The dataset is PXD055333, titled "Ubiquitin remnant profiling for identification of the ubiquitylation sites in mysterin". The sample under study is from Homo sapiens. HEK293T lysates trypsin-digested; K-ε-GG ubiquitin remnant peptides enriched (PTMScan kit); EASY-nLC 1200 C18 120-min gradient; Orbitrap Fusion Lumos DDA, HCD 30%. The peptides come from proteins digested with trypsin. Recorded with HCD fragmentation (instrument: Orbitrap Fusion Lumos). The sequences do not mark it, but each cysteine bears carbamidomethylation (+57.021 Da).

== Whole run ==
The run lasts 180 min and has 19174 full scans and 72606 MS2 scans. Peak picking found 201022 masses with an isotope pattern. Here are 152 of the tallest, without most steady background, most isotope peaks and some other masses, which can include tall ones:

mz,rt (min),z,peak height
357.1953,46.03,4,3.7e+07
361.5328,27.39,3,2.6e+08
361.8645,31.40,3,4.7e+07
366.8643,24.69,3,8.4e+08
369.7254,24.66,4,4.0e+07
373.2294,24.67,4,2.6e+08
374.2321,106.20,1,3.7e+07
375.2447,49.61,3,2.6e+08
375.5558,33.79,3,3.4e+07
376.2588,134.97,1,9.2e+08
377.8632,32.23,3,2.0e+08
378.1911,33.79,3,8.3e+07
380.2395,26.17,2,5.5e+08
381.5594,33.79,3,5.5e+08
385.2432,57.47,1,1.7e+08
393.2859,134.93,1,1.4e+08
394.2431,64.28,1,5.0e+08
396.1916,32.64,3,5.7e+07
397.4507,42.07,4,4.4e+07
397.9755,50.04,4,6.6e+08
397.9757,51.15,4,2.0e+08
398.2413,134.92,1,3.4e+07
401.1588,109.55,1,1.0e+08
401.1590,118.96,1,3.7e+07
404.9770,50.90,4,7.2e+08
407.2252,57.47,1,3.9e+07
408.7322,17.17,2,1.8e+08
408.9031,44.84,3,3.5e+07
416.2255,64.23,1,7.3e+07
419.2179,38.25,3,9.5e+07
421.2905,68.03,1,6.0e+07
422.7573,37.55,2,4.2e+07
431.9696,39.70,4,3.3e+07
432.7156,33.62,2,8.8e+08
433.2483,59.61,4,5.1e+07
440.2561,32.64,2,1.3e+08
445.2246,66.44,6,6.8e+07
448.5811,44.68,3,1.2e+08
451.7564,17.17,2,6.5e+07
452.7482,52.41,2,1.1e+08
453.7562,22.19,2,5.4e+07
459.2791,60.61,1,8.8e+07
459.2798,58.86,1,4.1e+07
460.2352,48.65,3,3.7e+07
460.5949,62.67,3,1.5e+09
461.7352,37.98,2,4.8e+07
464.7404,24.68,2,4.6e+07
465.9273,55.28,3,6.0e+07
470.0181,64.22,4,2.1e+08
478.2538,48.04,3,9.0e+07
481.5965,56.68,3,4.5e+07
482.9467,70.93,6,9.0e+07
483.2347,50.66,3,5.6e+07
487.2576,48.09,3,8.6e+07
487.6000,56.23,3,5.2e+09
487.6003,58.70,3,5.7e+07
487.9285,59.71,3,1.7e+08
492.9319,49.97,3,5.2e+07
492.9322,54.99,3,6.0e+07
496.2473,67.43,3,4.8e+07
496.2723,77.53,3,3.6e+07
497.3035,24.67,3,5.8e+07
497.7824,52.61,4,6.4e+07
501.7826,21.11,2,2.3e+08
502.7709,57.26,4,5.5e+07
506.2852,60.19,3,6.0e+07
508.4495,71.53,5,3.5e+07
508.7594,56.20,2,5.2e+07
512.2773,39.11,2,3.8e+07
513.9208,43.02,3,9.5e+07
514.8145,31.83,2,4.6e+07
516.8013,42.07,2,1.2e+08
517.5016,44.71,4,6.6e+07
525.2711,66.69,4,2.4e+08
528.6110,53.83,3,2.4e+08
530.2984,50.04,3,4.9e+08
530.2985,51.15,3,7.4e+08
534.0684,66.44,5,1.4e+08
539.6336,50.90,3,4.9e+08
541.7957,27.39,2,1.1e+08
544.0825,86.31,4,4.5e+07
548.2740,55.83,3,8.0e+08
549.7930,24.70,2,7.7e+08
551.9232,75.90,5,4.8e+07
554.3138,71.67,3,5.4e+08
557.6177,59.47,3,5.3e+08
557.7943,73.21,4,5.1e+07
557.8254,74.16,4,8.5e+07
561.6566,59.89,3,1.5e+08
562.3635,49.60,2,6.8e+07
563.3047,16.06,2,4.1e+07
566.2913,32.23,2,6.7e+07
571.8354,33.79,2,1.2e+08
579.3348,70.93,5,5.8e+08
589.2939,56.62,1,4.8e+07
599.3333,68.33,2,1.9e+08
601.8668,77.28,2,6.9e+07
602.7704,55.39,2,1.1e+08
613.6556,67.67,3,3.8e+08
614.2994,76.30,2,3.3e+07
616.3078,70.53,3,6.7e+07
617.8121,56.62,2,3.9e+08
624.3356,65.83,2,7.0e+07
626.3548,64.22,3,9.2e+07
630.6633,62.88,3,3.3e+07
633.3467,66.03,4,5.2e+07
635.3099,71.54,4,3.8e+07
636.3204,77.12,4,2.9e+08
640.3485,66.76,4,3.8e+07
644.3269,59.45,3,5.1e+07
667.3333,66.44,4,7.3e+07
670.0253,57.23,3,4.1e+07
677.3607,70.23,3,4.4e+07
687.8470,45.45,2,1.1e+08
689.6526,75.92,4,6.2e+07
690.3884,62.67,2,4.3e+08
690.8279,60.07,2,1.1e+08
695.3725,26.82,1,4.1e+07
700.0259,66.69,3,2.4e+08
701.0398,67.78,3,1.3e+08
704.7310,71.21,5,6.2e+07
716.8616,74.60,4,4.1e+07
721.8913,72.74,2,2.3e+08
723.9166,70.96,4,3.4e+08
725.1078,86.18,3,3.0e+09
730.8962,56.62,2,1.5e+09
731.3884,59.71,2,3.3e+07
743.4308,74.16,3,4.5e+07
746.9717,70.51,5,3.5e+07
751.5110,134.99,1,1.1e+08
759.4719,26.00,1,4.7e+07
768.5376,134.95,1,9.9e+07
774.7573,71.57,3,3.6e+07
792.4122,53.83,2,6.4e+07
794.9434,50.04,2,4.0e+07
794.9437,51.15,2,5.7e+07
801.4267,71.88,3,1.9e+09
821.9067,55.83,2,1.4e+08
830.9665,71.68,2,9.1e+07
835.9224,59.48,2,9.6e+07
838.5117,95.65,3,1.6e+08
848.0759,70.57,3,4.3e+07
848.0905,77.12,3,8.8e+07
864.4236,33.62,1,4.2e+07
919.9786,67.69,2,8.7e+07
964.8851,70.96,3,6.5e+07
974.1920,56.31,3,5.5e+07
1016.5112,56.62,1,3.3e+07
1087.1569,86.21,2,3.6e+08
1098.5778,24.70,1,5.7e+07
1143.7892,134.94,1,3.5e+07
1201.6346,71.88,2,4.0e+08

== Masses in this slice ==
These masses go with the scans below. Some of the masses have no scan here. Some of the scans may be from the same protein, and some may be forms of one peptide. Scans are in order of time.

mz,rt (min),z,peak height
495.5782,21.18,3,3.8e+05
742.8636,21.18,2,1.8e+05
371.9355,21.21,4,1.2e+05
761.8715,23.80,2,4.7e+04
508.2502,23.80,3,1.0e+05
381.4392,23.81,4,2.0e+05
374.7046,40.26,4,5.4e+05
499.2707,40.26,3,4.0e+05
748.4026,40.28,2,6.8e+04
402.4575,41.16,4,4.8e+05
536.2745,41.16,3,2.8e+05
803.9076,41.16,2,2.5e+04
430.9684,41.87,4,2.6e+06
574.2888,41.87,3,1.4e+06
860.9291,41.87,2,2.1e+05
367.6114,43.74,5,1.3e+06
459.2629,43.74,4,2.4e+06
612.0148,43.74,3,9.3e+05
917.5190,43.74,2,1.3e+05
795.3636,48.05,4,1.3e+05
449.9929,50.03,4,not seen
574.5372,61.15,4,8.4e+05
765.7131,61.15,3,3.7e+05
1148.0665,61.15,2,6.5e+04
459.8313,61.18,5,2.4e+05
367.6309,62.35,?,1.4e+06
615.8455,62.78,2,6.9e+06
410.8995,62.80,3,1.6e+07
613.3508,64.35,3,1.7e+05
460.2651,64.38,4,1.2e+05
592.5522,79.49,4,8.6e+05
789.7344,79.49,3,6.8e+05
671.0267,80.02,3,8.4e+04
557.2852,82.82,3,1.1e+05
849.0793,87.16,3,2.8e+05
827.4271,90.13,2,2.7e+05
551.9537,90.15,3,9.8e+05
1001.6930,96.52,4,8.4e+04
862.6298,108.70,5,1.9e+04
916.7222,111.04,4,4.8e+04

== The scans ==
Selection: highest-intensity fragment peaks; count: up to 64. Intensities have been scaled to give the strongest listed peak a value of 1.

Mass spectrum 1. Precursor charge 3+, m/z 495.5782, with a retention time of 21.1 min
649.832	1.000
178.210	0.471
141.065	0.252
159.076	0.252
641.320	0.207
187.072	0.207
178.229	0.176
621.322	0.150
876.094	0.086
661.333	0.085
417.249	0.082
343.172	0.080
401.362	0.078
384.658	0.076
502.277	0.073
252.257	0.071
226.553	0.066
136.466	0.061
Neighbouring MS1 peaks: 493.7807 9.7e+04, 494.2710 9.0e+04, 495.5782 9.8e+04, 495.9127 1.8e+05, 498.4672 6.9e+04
Assignments:
a2 159.076
b2 187.072
int. GER 343.172
y2 417.249
y9^2 621.322
y10-NH3^2 641.320
y10^2 649.832
Candidate sequences:
1. GEGERPAQNEK[GG]R, good

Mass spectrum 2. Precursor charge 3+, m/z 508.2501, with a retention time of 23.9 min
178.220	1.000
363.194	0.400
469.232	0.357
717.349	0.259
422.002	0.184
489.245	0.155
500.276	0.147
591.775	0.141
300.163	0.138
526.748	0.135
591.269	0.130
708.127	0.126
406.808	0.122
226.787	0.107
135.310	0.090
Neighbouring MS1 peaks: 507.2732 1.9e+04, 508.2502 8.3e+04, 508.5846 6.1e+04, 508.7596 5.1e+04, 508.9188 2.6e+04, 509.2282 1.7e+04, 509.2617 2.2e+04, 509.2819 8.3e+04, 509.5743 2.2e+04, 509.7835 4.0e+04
Assignments:
y6^2 363.194
y8^2 469.232
y9^2 526.748
y10^2 591.269
y10^2 iso1 591.775
Candidate sequences:
1. VK[GG]EDPDGEHARR, good

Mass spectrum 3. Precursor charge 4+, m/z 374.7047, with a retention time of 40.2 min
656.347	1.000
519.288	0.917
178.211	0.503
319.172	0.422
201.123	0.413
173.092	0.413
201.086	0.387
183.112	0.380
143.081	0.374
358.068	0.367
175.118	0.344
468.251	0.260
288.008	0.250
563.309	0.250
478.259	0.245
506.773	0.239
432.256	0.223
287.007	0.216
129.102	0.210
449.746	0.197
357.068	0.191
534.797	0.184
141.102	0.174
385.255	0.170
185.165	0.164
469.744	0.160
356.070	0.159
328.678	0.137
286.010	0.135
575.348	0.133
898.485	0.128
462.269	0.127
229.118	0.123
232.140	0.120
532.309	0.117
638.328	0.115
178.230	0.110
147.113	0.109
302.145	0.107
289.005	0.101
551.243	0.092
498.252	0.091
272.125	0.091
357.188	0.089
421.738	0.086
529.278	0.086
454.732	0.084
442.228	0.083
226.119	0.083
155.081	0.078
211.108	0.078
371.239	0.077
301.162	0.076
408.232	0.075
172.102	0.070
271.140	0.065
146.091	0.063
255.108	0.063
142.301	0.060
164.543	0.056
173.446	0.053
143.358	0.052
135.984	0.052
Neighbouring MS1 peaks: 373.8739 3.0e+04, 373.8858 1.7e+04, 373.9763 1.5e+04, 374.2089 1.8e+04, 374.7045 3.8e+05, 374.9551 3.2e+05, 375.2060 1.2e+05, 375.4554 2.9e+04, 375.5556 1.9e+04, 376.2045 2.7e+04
Assignments:
b2 143.081
y1 175.118
y2 232.140
b3 272.125
y3-H2O 301.162
y3-NH3 302.145
y3 319.172
y6^2 328.678
y4 432.256
y7^2 449.746
y8-NH3^2 498.252
y8^2 506.773
y5 519.288
y9^2 563.309
y6 656.347
y7 898.485
Candidate sequences:
1. AAEVLNK[GG]HSLSGR, firm

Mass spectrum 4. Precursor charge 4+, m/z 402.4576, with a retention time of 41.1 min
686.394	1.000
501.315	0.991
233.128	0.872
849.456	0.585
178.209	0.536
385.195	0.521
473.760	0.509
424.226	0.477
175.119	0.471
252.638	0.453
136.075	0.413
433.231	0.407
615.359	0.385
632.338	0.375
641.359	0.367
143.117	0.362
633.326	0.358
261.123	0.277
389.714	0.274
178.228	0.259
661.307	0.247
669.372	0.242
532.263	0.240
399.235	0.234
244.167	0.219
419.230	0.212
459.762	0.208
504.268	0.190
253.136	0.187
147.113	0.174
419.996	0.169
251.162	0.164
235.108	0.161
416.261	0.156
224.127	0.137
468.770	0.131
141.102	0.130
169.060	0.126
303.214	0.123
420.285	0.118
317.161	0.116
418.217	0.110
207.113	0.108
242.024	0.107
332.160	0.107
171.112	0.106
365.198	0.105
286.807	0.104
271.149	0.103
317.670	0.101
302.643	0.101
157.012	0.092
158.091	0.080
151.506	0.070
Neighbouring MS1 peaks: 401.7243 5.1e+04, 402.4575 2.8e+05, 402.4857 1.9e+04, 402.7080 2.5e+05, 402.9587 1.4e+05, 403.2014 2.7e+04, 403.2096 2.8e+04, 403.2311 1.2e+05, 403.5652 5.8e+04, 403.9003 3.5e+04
Assignments:
immonium Y 136.075
y1-NH3 158.091
y1 175.119
int. YA-CO 207.113
int. PY-CO 233.128
int. YA 235.108
y4^2 251.162
int. PY 261.123
y2 303.214
int. PYA 332.160
b4 385.195
int. NRF 418.217
y8^2 473.760
y4 501.315
a5 504.268
b5 532.263
y5 615.359
b6 661.307
y6-NH3 669.372
y6 686.394
y7 849.456
Candidate sequences:
1. GGNRFEPYANPTKR, firm

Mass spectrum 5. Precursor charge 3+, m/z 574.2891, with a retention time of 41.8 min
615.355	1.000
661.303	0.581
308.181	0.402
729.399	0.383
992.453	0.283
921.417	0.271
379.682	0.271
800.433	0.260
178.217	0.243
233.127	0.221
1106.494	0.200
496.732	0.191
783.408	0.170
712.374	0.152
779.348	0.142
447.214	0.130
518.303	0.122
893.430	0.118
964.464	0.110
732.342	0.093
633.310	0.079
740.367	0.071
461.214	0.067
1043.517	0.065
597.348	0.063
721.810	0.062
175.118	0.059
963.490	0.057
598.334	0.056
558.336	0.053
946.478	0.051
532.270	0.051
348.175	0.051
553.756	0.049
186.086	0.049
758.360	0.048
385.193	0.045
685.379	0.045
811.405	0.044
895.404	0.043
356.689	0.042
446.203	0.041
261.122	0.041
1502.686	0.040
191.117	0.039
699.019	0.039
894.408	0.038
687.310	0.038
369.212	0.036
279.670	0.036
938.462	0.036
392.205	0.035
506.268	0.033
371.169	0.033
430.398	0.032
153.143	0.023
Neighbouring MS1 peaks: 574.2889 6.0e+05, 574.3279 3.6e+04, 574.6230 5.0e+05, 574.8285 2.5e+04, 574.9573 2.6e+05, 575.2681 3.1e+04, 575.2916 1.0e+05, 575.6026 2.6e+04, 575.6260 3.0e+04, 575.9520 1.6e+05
Relative to scan 4, this peptide measures about 114.04 Da heavier. The peaks in common include scan 4's b4, b6 and y1. Moved by the same mass, divided by the ion's charge: scan 4's y4 to 615.355, y4^2 to 308.181, y5 to 729.399, y6 to 800.433, y7 to 963.490.
Assignments:
y1 175.118
int. AN 186.086
int. PY-CO 233.127
int. PY 261.122
y4^2 308.181
y5-NH3^2 356.689
b7-NH3^2 371.169
b7^2 379.682
b4 385.193
y6-NH3^2 392.205
int. PYAN 446.203
b8^2 461.214
b9^2 496.732
y3 518.303
b10^2 553.756
y4-H2O 597.348
y4-NH3 598.334
y4 615.355
a6 633.310
b6 661.303
y5-NH3 712.374
y5 729.399
b7 758.360
y6-NH3 783.408
y6 800.433
b8 921.417
y7-NH3 946.478
y7 963.490
a9 964.464
b9 992.453
y8-NH3 1043.517
b10 1106.494
Candidate sequences:
1. GGNRFEPYANPTK[GG]R, firm

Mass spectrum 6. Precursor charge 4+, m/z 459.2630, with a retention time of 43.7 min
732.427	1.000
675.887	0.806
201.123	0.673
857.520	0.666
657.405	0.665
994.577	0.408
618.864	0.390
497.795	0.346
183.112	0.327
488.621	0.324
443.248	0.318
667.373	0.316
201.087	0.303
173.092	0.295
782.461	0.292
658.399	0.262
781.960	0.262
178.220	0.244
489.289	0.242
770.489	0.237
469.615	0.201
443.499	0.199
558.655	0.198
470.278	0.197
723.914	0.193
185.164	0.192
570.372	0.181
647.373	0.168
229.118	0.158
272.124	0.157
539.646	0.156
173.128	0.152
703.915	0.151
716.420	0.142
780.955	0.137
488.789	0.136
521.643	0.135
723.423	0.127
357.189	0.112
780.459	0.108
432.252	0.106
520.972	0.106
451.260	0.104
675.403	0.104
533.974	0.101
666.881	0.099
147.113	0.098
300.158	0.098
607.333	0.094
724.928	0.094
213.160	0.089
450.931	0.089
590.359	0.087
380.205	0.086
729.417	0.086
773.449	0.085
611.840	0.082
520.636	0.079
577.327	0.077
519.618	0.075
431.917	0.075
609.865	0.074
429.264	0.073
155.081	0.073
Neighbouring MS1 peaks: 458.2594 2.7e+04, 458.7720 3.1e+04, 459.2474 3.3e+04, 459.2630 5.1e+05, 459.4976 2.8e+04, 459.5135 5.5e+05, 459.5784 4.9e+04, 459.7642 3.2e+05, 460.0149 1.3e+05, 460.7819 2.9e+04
Relative to scan 3, this peptide measures about 338.23 Da heavier. Shared peaks include scan 3's b3. Shifted by that mass: scan 3's y2 to 570.372 (y5 here), y3 to 657.405 (y6 here), y4 to 770.489 (y7 here), y5 to 857.520 (y8 here), y6 to 994.577 (y9 here).
Assignments:
y1 147.113
int. AE-CO 173.092
int. SL-CO 173.128
int. SL-H2O 183.112
int. VL-CO 185.164
int. AE 201.087
int. SL 201.123
int. VL 213.160
int. EV 229.118
b3 272.124
int. AEV 300.158
int. NK[GG] 357.189
int. K[GG]H 380.205
y8^2 429.264
y12^3 488.621
y9-H2O^2 488.789
y9^2 497.795
y13^3 521.643
y5 570.372
int. LNK[GG]H 607.333
y10^2 618.864
y6 657.405
y11-H2O^2 666.881
y11-NH3^2 667.373
y11^2 675.887
y12-H2O^2 723.423
y12-NH3^2 723.914
y12^2 732.427
y7 770.489
y13-NH3^2 773.449
y13^2 781.960
y13^2 iso1 782.461
y8 857.520
y9 994.577
Candidate sequences:
1. AAEVLNK[GG]HSLSGRPLK, firm

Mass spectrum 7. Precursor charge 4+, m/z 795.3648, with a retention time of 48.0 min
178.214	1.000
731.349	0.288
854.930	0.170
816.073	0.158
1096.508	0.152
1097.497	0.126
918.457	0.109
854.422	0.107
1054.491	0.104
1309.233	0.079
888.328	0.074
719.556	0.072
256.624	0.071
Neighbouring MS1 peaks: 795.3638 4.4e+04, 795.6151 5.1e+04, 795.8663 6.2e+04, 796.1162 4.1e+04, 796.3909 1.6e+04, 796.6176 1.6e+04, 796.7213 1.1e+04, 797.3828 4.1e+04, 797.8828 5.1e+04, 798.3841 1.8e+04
Assignments:
y21^3 731.349
y15^2 854.422
y15^2 iso1 854.930
b9 888.328
y17^2 918.457
y21^2 1096.508
Candidate sequences:
1. MEEESGAPGVPSGN[Deamidated]GAPGPK[GG]GEGERPAQNEK, tentative

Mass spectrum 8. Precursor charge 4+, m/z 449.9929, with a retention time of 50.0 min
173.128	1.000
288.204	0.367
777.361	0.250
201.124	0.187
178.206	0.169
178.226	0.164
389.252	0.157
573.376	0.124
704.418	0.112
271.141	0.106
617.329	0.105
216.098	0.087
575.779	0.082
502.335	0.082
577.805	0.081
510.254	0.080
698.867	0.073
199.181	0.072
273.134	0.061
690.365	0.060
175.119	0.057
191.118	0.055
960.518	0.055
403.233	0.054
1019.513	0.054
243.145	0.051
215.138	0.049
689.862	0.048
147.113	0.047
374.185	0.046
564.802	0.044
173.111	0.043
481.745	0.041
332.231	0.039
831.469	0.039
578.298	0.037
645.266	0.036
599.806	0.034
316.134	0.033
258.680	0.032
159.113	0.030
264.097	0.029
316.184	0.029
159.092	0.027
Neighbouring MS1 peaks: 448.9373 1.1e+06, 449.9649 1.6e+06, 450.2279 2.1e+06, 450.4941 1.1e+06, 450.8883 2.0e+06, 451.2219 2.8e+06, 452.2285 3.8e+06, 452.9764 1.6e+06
Assignments:
y1 147.113
a2 173.128
b2 201.124
y2-H2O 243.145
y9^2 577.805
y11-H2O^2 689.862
y11-H2O^2 iso1 690.365
y11^2 698.867
y6 831.469
y7 960.518
Candidate sequences:
1. SLSIEIGHEVK[GG]TQNK, good

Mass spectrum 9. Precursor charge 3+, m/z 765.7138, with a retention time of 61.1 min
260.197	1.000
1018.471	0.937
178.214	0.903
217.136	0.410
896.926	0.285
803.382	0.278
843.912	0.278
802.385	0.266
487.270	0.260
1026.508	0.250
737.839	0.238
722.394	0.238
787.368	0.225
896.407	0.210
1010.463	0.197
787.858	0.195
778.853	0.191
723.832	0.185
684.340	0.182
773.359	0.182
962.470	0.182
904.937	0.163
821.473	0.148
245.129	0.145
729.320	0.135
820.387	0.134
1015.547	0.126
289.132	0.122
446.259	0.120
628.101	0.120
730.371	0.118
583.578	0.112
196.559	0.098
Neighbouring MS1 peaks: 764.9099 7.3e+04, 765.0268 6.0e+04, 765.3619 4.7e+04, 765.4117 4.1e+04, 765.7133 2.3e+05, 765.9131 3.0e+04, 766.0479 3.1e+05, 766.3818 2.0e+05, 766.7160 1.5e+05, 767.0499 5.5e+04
Assignments:
a2 217.136
b2 245.129
y2 260.197
y4 446.259
b3 487.270
y16^3 684.340
y6 722.394
b11-NH3^2 729.320
b11^2 737.839
b12-NH3^2 778.853
b12^2 787.368
y7 821.473
b13^2 843.912
y15-NH3^2 896.407
y15^2 904.937
y9 1015.547
b16^2 1018.471
Candidate sequences:
1. MLK[GG]DKFNECGHVLYADIK, good

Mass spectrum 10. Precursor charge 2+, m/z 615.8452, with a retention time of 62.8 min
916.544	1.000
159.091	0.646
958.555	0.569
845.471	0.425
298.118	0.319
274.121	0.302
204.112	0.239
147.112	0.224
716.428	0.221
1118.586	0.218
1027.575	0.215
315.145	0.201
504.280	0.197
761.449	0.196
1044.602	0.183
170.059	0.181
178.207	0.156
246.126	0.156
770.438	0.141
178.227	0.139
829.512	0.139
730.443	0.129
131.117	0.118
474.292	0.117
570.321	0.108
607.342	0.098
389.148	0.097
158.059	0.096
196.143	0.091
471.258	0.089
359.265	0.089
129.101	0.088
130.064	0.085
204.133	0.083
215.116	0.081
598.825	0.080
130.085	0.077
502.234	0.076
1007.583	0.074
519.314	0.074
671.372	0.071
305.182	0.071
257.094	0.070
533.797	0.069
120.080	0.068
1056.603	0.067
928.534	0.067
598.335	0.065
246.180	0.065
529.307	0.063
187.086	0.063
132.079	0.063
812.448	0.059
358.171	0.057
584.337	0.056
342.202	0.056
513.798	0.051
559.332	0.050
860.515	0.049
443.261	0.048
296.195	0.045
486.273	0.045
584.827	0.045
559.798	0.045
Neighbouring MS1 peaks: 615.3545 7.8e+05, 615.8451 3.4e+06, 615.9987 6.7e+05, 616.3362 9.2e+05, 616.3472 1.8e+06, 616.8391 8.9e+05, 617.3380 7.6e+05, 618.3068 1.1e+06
Assignments:
y1-H2O 129.101
y1-NH3 130.085
y1 147.112
immonium W 159.091
y2 246.180
b2-NH3 298.118
b2 315.145
int. K[GG]D 358.171
y3 359.265
int. SLK[GG] 443.261
int. LK[GG]D 471.258
y4 474.292
y8-H2O^2 513.798
int. K[GG]DLV 570.321
int. LK[GG]DL 584.337
y5 716.428
y6 829.512
y7 916.544
y8-NH3 1027.575
y8 1044.602
Candidate sequences:
1. WQSLK[GG]DLVK, firm

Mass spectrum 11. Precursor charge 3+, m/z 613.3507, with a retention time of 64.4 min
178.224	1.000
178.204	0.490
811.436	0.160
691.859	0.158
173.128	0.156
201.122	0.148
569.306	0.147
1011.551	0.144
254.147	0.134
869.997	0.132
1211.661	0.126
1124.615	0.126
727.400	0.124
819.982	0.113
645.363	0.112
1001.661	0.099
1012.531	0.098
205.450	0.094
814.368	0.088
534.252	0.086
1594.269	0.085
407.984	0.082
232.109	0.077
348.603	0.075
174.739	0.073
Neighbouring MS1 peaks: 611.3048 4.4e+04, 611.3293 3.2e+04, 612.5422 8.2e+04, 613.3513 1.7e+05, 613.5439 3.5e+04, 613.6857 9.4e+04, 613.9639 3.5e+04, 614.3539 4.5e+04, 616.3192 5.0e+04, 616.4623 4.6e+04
Assignments:
a2 173.128
b2 201.122
b3-H2O 254.147
y5 569.306
y12^2 727.400
y7 811.436
y15^2 869.997
y9 1011.551
y10 1124.615
y11 1211.661
Candidate sequences:
1. VTAIK[GG]SLSIEIGHEVK, firm

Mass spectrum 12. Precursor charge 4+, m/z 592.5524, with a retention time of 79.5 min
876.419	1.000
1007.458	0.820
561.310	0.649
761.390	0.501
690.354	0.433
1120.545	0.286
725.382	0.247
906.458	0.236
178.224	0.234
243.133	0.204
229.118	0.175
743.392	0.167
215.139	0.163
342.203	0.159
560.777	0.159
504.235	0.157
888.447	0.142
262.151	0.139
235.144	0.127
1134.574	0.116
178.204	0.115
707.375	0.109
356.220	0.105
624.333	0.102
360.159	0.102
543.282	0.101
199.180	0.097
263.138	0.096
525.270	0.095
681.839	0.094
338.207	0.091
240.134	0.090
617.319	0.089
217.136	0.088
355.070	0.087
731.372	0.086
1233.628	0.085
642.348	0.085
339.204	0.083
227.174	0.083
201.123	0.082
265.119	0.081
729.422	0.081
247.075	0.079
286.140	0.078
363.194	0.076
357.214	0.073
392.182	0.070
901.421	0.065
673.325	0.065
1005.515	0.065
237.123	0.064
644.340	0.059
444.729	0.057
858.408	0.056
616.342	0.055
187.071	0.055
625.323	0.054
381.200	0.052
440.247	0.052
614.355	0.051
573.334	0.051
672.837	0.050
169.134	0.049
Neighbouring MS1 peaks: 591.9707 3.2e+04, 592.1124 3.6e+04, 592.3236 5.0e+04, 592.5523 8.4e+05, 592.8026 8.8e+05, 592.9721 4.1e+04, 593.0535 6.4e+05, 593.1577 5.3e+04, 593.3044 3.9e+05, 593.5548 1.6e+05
Assignments:
int. GE 187.071
int. LL-CO 199.180
int. VT 201.123
int. EL-CO 215.139
int. LL 227.174
int. EV 229.118
int. TY-CO 237.123
b2-H2O 240.134
int. EL 243.133
int. MD 247.075
y2 262.151
b5-H2O^2 263.138
int. TY 265.119
int. VGE 286.140
int. ELL-H2O 338.207
b3-H2O 339.204
int. VEL 342.203
int. ELL 356.220
b3 357.214
int. LMD 360.159
b7-H2O^2 363.194
y6^2 381.200
int. YVE 392.182
b8-H2O^2 444.729
y8^2 504.235
b5-H2O 525.270
b5 543.282
y9^2 560.777
y4 561.310
a6 614.355
y10^2 617.319
b11^2 624.333
b6-NH3 625.323
b6 642.348
y11-H2O^2 672.837
y5-NH3 673.325
y11^2 681.839
y5 690.354
b7-H2O 725.382
y12^2 731.372
b7 743.392
y6 761.390
y7-H2O 858.408
y7 876.419
b8-H2O 888.447
b8 906.458
y8 1007.458
y9 1120.545
b10 1134.574
y10 1233.628
Candidate sequences:
1. EKVGEVTYVELLMDAEGK[GG]SR, firm

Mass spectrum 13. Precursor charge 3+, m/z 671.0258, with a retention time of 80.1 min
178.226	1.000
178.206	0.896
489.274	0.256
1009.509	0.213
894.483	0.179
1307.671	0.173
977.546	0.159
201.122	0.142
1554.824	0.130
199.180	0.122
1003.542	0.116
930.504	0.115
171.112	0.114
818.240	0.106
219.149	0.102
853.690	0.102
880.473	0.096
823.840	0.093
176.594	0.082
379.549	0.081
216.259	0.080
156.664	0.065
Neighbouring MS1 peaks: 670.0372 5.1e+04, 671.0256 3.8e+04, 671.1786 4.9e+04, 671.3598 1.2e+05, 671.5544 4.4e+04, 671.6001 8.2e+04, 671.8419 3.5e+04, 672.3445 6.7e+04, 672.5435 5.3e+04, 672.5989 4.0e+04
Assignments:
b2 171.112
y6 894.483
y7 1009.509
y10 1307.671
Candidate sequences:
1. LGSTVFVANLDYK[GG]VGWK, good

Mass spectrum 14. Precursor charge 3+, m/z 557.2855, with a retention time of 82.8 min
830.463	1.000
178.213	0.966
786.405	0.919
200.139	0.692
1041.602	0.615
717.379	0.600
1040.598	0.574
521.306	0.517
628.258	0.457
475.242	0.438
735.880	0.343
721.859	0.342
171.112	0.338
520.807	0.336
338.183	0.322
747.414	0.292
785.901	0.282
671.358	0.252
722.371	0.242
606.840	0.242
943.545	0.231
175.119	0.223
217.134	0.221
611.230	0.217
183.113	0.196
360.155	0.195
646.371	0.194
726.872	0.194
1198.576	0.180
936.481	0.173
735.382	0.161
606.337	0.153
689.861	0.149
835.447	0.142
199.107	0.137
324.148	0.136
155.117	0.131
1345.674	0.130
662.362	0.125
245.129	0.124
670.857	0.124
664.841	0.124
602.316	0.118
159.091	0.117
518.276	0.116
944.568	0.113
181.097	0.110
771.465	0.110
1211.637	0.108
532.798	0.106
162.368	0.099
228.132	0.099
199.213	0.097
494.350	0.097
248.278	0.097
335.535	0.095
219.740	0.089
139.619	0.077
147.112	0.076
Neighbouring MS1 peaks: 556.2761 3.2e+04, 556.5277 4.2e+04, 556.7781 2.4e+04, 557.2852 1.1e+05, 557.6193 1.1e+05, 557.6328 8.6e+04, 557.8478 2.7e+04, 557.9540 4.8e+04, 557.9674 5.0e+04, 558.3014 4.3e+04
Assignments:
y1 147.112
immonium W 159.091
a2 200.139
b2 228.132
y10-CH4SO^2 689.861
y10^2 721.859
y5 835.447
y6 936.481
y8 1198.576
y9 1345.674
Candidate sequences:
1. NLPFDFTWK[GG]M[Oxidation]LK, tentative
2. NLPFDFTWKM[Oxidation]LK[GG], speculative

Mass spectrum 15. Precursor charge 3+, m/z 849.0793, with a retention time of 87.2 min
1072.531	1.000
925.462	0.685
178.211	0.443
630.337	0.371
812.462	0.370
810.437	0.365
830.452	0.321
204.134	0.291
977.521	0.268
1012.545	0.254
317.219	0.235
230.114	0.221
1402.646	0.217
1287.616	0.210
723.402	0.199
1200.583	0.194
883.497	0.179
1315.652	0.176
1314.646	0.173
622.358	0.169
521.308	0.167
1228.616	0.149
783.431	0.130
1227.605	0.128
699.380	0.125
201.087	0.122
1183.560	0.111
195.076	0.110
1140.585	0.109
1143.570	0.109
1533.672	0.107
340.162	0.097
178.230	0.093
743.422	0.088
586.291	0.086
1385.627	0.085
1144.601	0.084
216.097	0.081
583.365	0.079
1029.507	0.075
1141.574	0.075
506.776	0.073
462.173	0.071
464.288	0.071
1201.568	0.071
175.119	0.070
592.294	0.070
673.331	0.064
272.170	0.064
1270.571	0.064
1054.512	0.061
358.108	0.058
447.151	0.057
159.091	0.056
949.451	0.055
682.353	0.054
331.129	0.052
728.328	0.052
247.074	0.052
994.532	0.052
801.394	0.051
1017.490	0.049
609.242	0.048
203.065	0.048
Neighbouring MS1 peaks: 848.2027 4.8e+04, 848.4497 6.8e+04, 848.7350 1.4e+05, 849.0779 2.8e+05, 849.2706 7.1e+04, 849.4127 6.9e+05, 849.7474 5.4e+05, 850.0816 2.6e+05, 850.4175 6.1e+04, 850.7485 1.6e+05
Assignments:
int. AE 201.087
int. DS 203.065
y2 204.134
int. SQ 216.097
b2 230.114
int. MD 247.074
y3 317.219
int. AEMD 447.151
y4 464.288
b8^2 506.776
y5 521.308
b4 586.291
y11-NH3^2 592.294
y6 622.358
b11^2 673.331
b5-NH3 682.353
b5 699.380
y7 723.402
y8 810.437
b6 812.462
b7 883.497
y9 925.462
b8-H2O 994.532
b8 1012.545
y10-H2O 1054.512
y10 1072.531
b9 1143.570
y11-NH3 1183.560
y11 1200.583
y12 1287.616
y13-NH3 1385.627
y13 1402.646
y14 1533.672
Candidate sequences:
1. TQNK[GG]LLAEMDSQFDSTTGFLGK, firm

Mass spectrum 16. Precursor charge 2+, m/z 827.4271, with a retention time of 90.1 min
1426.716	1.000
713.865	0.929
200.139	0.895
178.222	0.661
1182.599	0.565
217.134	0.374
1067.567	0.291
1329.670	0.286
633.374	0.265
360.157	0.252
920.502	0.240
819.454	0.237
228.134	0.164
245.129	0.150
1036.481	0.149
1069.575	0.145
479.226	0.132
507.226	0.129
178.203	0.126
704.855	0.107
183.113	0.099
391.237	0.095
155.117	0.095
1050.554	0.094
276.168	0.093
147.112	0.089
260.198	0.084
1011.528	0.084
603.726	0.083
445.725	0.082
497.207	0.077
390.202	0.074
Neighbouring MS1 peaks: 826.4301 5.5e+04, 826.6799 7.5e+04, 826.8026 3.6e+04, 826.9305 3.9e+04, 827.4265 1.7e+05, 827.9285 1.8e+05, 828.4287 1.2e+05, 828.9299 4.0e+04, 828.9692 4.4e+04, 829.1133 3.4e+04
Assignments:
y1 147.112
a2 200.139
int. PF-CO 217.134
b2 228.134
int. PF 245.129
y2 260.198
int. PFD 360.157
y3 391.237
int. PFDF 507.226
y4 633.374
y10-H2O^2 704.855
y10^2 713.865
y5 819.454
y6 920.502
y7 1067.567
y8 1182.599
y9 1329.670
y10 1426.716
Candidate sequences:
1. NLPFDFTWK[GG]MLK, firm

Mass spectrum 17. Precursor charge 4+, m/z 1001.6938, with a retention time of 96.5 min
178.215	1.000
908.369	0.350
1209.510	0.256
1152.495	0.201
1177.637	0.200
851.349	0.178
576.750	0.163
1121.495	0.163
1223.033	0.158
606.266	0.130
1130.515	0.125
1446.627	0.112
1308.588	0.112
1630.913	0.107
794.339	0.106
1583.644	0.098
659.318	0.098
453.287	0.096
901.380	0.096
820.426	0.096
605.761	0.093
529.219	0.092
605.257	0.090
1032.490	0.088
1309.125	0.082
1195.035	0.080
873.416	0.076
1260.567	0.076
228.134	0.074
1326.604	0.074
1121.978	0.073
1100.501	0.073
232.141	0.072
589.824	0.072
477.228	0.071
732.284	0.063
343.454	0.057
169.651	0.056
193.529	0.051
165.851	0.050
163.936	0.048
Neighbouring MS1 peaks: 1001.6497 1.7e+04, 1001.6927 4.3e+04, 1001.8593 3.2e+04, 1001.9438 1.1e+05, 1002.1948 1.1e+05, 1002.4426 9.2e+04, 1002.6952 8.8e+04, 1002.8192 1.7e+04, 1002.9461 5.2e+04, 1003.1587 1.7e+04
Assignments:
b3 228.134
y2 232.141
y4 477.228
y11^2 576.750
y12^2 605.257
y12^2 iso1 605.761
y5 606.266
b7 659.318
y7 794.339
b10-CH4SO 820.426
y8 851.349
y9 908.369
y11 1152.495
y12 1209.510
y23^2 1223.033
b14 1260.567
b16 1446.627
y16 1583.644
Candidate sequences:
1. GIGM[Oxidation]GNIGPAGMGMEGIGFGINK[GG]MGGMEGPFGGGMENMGR, fair

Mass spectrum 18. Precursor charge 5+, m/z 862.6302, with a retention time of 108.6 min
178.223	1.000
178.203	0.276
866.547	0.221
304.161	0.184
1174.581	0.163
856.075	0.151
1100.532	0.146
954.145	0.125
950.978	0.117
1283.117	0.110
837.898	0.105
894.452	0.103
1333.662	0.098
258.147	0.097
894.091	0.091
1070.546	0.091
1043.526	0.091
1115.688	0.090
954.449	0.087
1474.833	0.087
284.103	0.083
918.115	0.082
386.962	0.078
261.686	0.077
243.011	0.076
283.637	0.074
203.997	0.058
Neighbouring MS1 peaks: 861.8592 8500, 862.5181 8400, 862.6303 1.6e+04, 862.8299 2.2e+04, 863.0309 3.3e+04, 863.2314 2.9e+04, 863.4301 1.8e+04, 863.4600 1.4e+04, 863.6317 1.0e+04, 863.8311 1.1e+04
Assignments:
int. GTV 258.147
y2 304.161
y12^2 837.898
y13^2 894.452
y14^2 950.978
y16^2 1043.526
y17^2 1100.532
y20^2 1283.117
b13 1333.662
Candidate sequences:
1. GIGTVTFEQSIEAVQAISMFNGQLLFDRPMHVK[GG]MDER, tentative

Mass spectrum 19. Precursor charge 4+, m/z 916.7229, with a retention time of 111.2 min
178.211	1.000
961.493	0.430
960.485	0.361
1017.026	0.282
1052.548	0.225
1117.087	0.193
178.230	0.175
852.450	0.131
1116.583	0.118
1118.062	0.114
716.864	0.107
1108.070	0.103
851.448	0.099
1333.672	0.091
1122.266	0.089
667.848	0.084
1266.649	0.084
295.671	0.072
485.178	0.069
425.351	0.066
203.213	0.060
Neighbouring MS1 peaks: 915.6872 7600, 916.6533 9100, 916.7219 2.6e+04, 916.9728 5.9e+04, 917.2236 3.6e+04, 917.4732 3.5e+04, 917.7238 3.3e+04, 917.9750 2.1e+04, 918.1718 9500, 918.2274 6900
Assignments:
y14^2 851.448
y16^2 960.485
y17^2 1017.026
y18^2 1052.548
y19-NH3^2 1108.070
y19^2 1116.583
y19^2 iso1 1117.087
b13 1333.672
Candidate sequences:
1. GIGTVTFEQSIEAVQAISMFNGQLLFDRPMHVK, tentative

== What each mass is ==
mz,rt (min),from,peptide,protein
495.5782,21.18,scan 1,GEGERPAQNEK[GG]R,HNRNPM
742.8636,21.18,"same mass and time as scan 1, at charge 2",GEGERPAQNEK[GG]R,HNRNPM
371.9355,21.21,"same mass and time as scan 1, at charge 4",GEGERPAQNEK[GG]R,HNRNPM
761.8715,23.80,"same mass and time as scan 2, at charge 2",VK[GG]EDPDGEHARR,HNRNPM
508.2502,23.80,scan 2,VK[GG]EDPDGEHARR,HNRNPM
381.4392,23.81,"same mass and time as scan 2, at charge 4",VK[GG]EDPDGEHARR,HNRNPM
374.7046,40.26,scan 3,AAEVLNK[GG]HSLSGR,HNRNPM
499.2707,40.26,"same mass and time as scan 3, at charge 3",AAEVLNK[GG]HSLSGR,HNRNPM
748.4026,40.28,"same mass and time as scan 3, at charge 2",AAEVLNK[GG]HSLSGR,HNRNPM
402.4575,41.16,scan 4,GGNRFEPYANPTKR,HNRNPM
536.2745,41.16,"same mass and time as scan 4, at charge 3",GGNRFEPYANPTKR,HNRNPM
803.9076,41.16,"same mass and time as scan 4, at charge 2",GGNRFEPYANPTKR,HNRNPM
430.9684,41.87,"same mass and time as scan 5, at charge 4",GGNRFEPYANPTK[GG]R,HNRNPM
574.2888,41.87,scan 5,GGNRFEPYANPTK[GG]R,HNRNPM
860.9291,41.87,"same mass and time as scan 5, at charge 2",GGNRFEPYANPTK[GG]R,HNRNPM
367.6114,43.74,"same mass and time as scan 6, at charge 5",AAEVLNK[GG]HSLSGRPLK,HNRNPM
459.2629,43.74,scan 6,AAEVLNK[GG]HSLSGRPLK,HNRNPM
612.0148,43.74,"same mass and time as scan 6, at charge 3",AAEVLNK[GG]HSLSGRPLK,HNRNPM
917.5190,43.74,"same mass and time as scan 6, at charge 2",AAEVLNK[GG]HSLSGRPLK,HNRNPM
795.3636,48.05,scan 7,MEEESGAPGVPSGN[Deamidated]GAPGPK[GG]GEGERPAQNEK (uncertain),"HNRNPM, if the peptide is right"
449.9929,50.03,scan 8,SLSIEIGHEVK[GG]TQNK,BET1
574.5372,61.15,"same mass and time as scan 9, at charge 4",MLK[GG]DKFNECGHVLYADIK,HNRNPM
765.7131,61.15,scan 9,MLK[GG]DKFNECGHVLYADIK,HNRNPM
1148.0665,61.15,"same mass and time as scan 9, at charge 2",MLK[GG]DKFNECGHVLYADIK,HNRNPM
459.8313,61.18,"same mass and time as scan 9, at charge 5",MLK[GG]DKFNECGHVLYADIK,HNRNPM
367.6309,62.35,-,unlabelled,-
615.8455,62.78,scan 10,WQSLK[GG]DLVK,HNRNPM
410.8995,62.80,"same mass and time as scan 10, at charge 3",WQSLK[GG]DLVK,HNRNPM
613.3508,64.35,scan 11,VTAIK[GG]SLSIEIGHEVK,BET1
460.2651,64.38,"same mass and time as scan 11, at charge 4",VTAIK[GG]SLSIEIGHEVK,BET1
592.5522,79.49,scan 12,EKVGEVTYVELLMDAEGK[GG]SR,HNRNPM
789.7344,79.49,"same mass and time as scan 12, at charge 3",EKVGEVTYVELLMDAEGK[GG]SR,HNRNPM
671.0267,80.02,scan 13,LGSTVFVANLDYK[GG]VGWK,HNRNPM
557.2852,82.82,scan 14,NLPFDFTWK[GG]M[Oxidation]LK (site uncertain),HNRNPM
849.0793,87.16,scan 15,TQNK[GG]LLAEMDSQFDSTTGFLGK,BET1
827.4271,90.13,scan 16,NLPFDFTWK[GG]MLK,HNRNPM
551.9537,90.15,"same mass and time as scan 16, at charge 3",NLPFDFTWK[GG]MLK,HNRNPM
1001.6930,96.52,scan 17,GIGM[Oxidation]GNIGPAGMGMEGIGFGINK[GG]MGGMEGPFGGGMENMGR (uncertain),"HNRNPM, if the peptide is right"
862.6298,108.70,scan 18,GIGTVTFEQSIEAVQAISMFNGQLLFDRPMHVK[GG]MDER (uncertain),"HNRNPM, if the peptide is right"
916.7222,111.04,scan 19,GIGTVTFEQSIEAVQAISMFNGQLLFDRPMHVK (uncertain),"HNRNPM, if the peptide is right"

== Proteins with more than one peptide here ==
- Scans 1, 2, 3, 4, 5, 6, 9, 10, 12, 13, 14 and 16: 10 peptides of Heterogeneous nuclear ribonucleoprotein M (HNRNPM, P52272). These scans cover residues 38-49, 57-70, 84-112, 128-155, 202-218 and 659-685 of its 730 residues. Scans 7, 17, 18 and 19 may belong here too.
- Scans 8, 11 and 15: 3 peptides of BET1 homolog (BET1, O15155). These scans cover residues 43-80 of its 118 residues.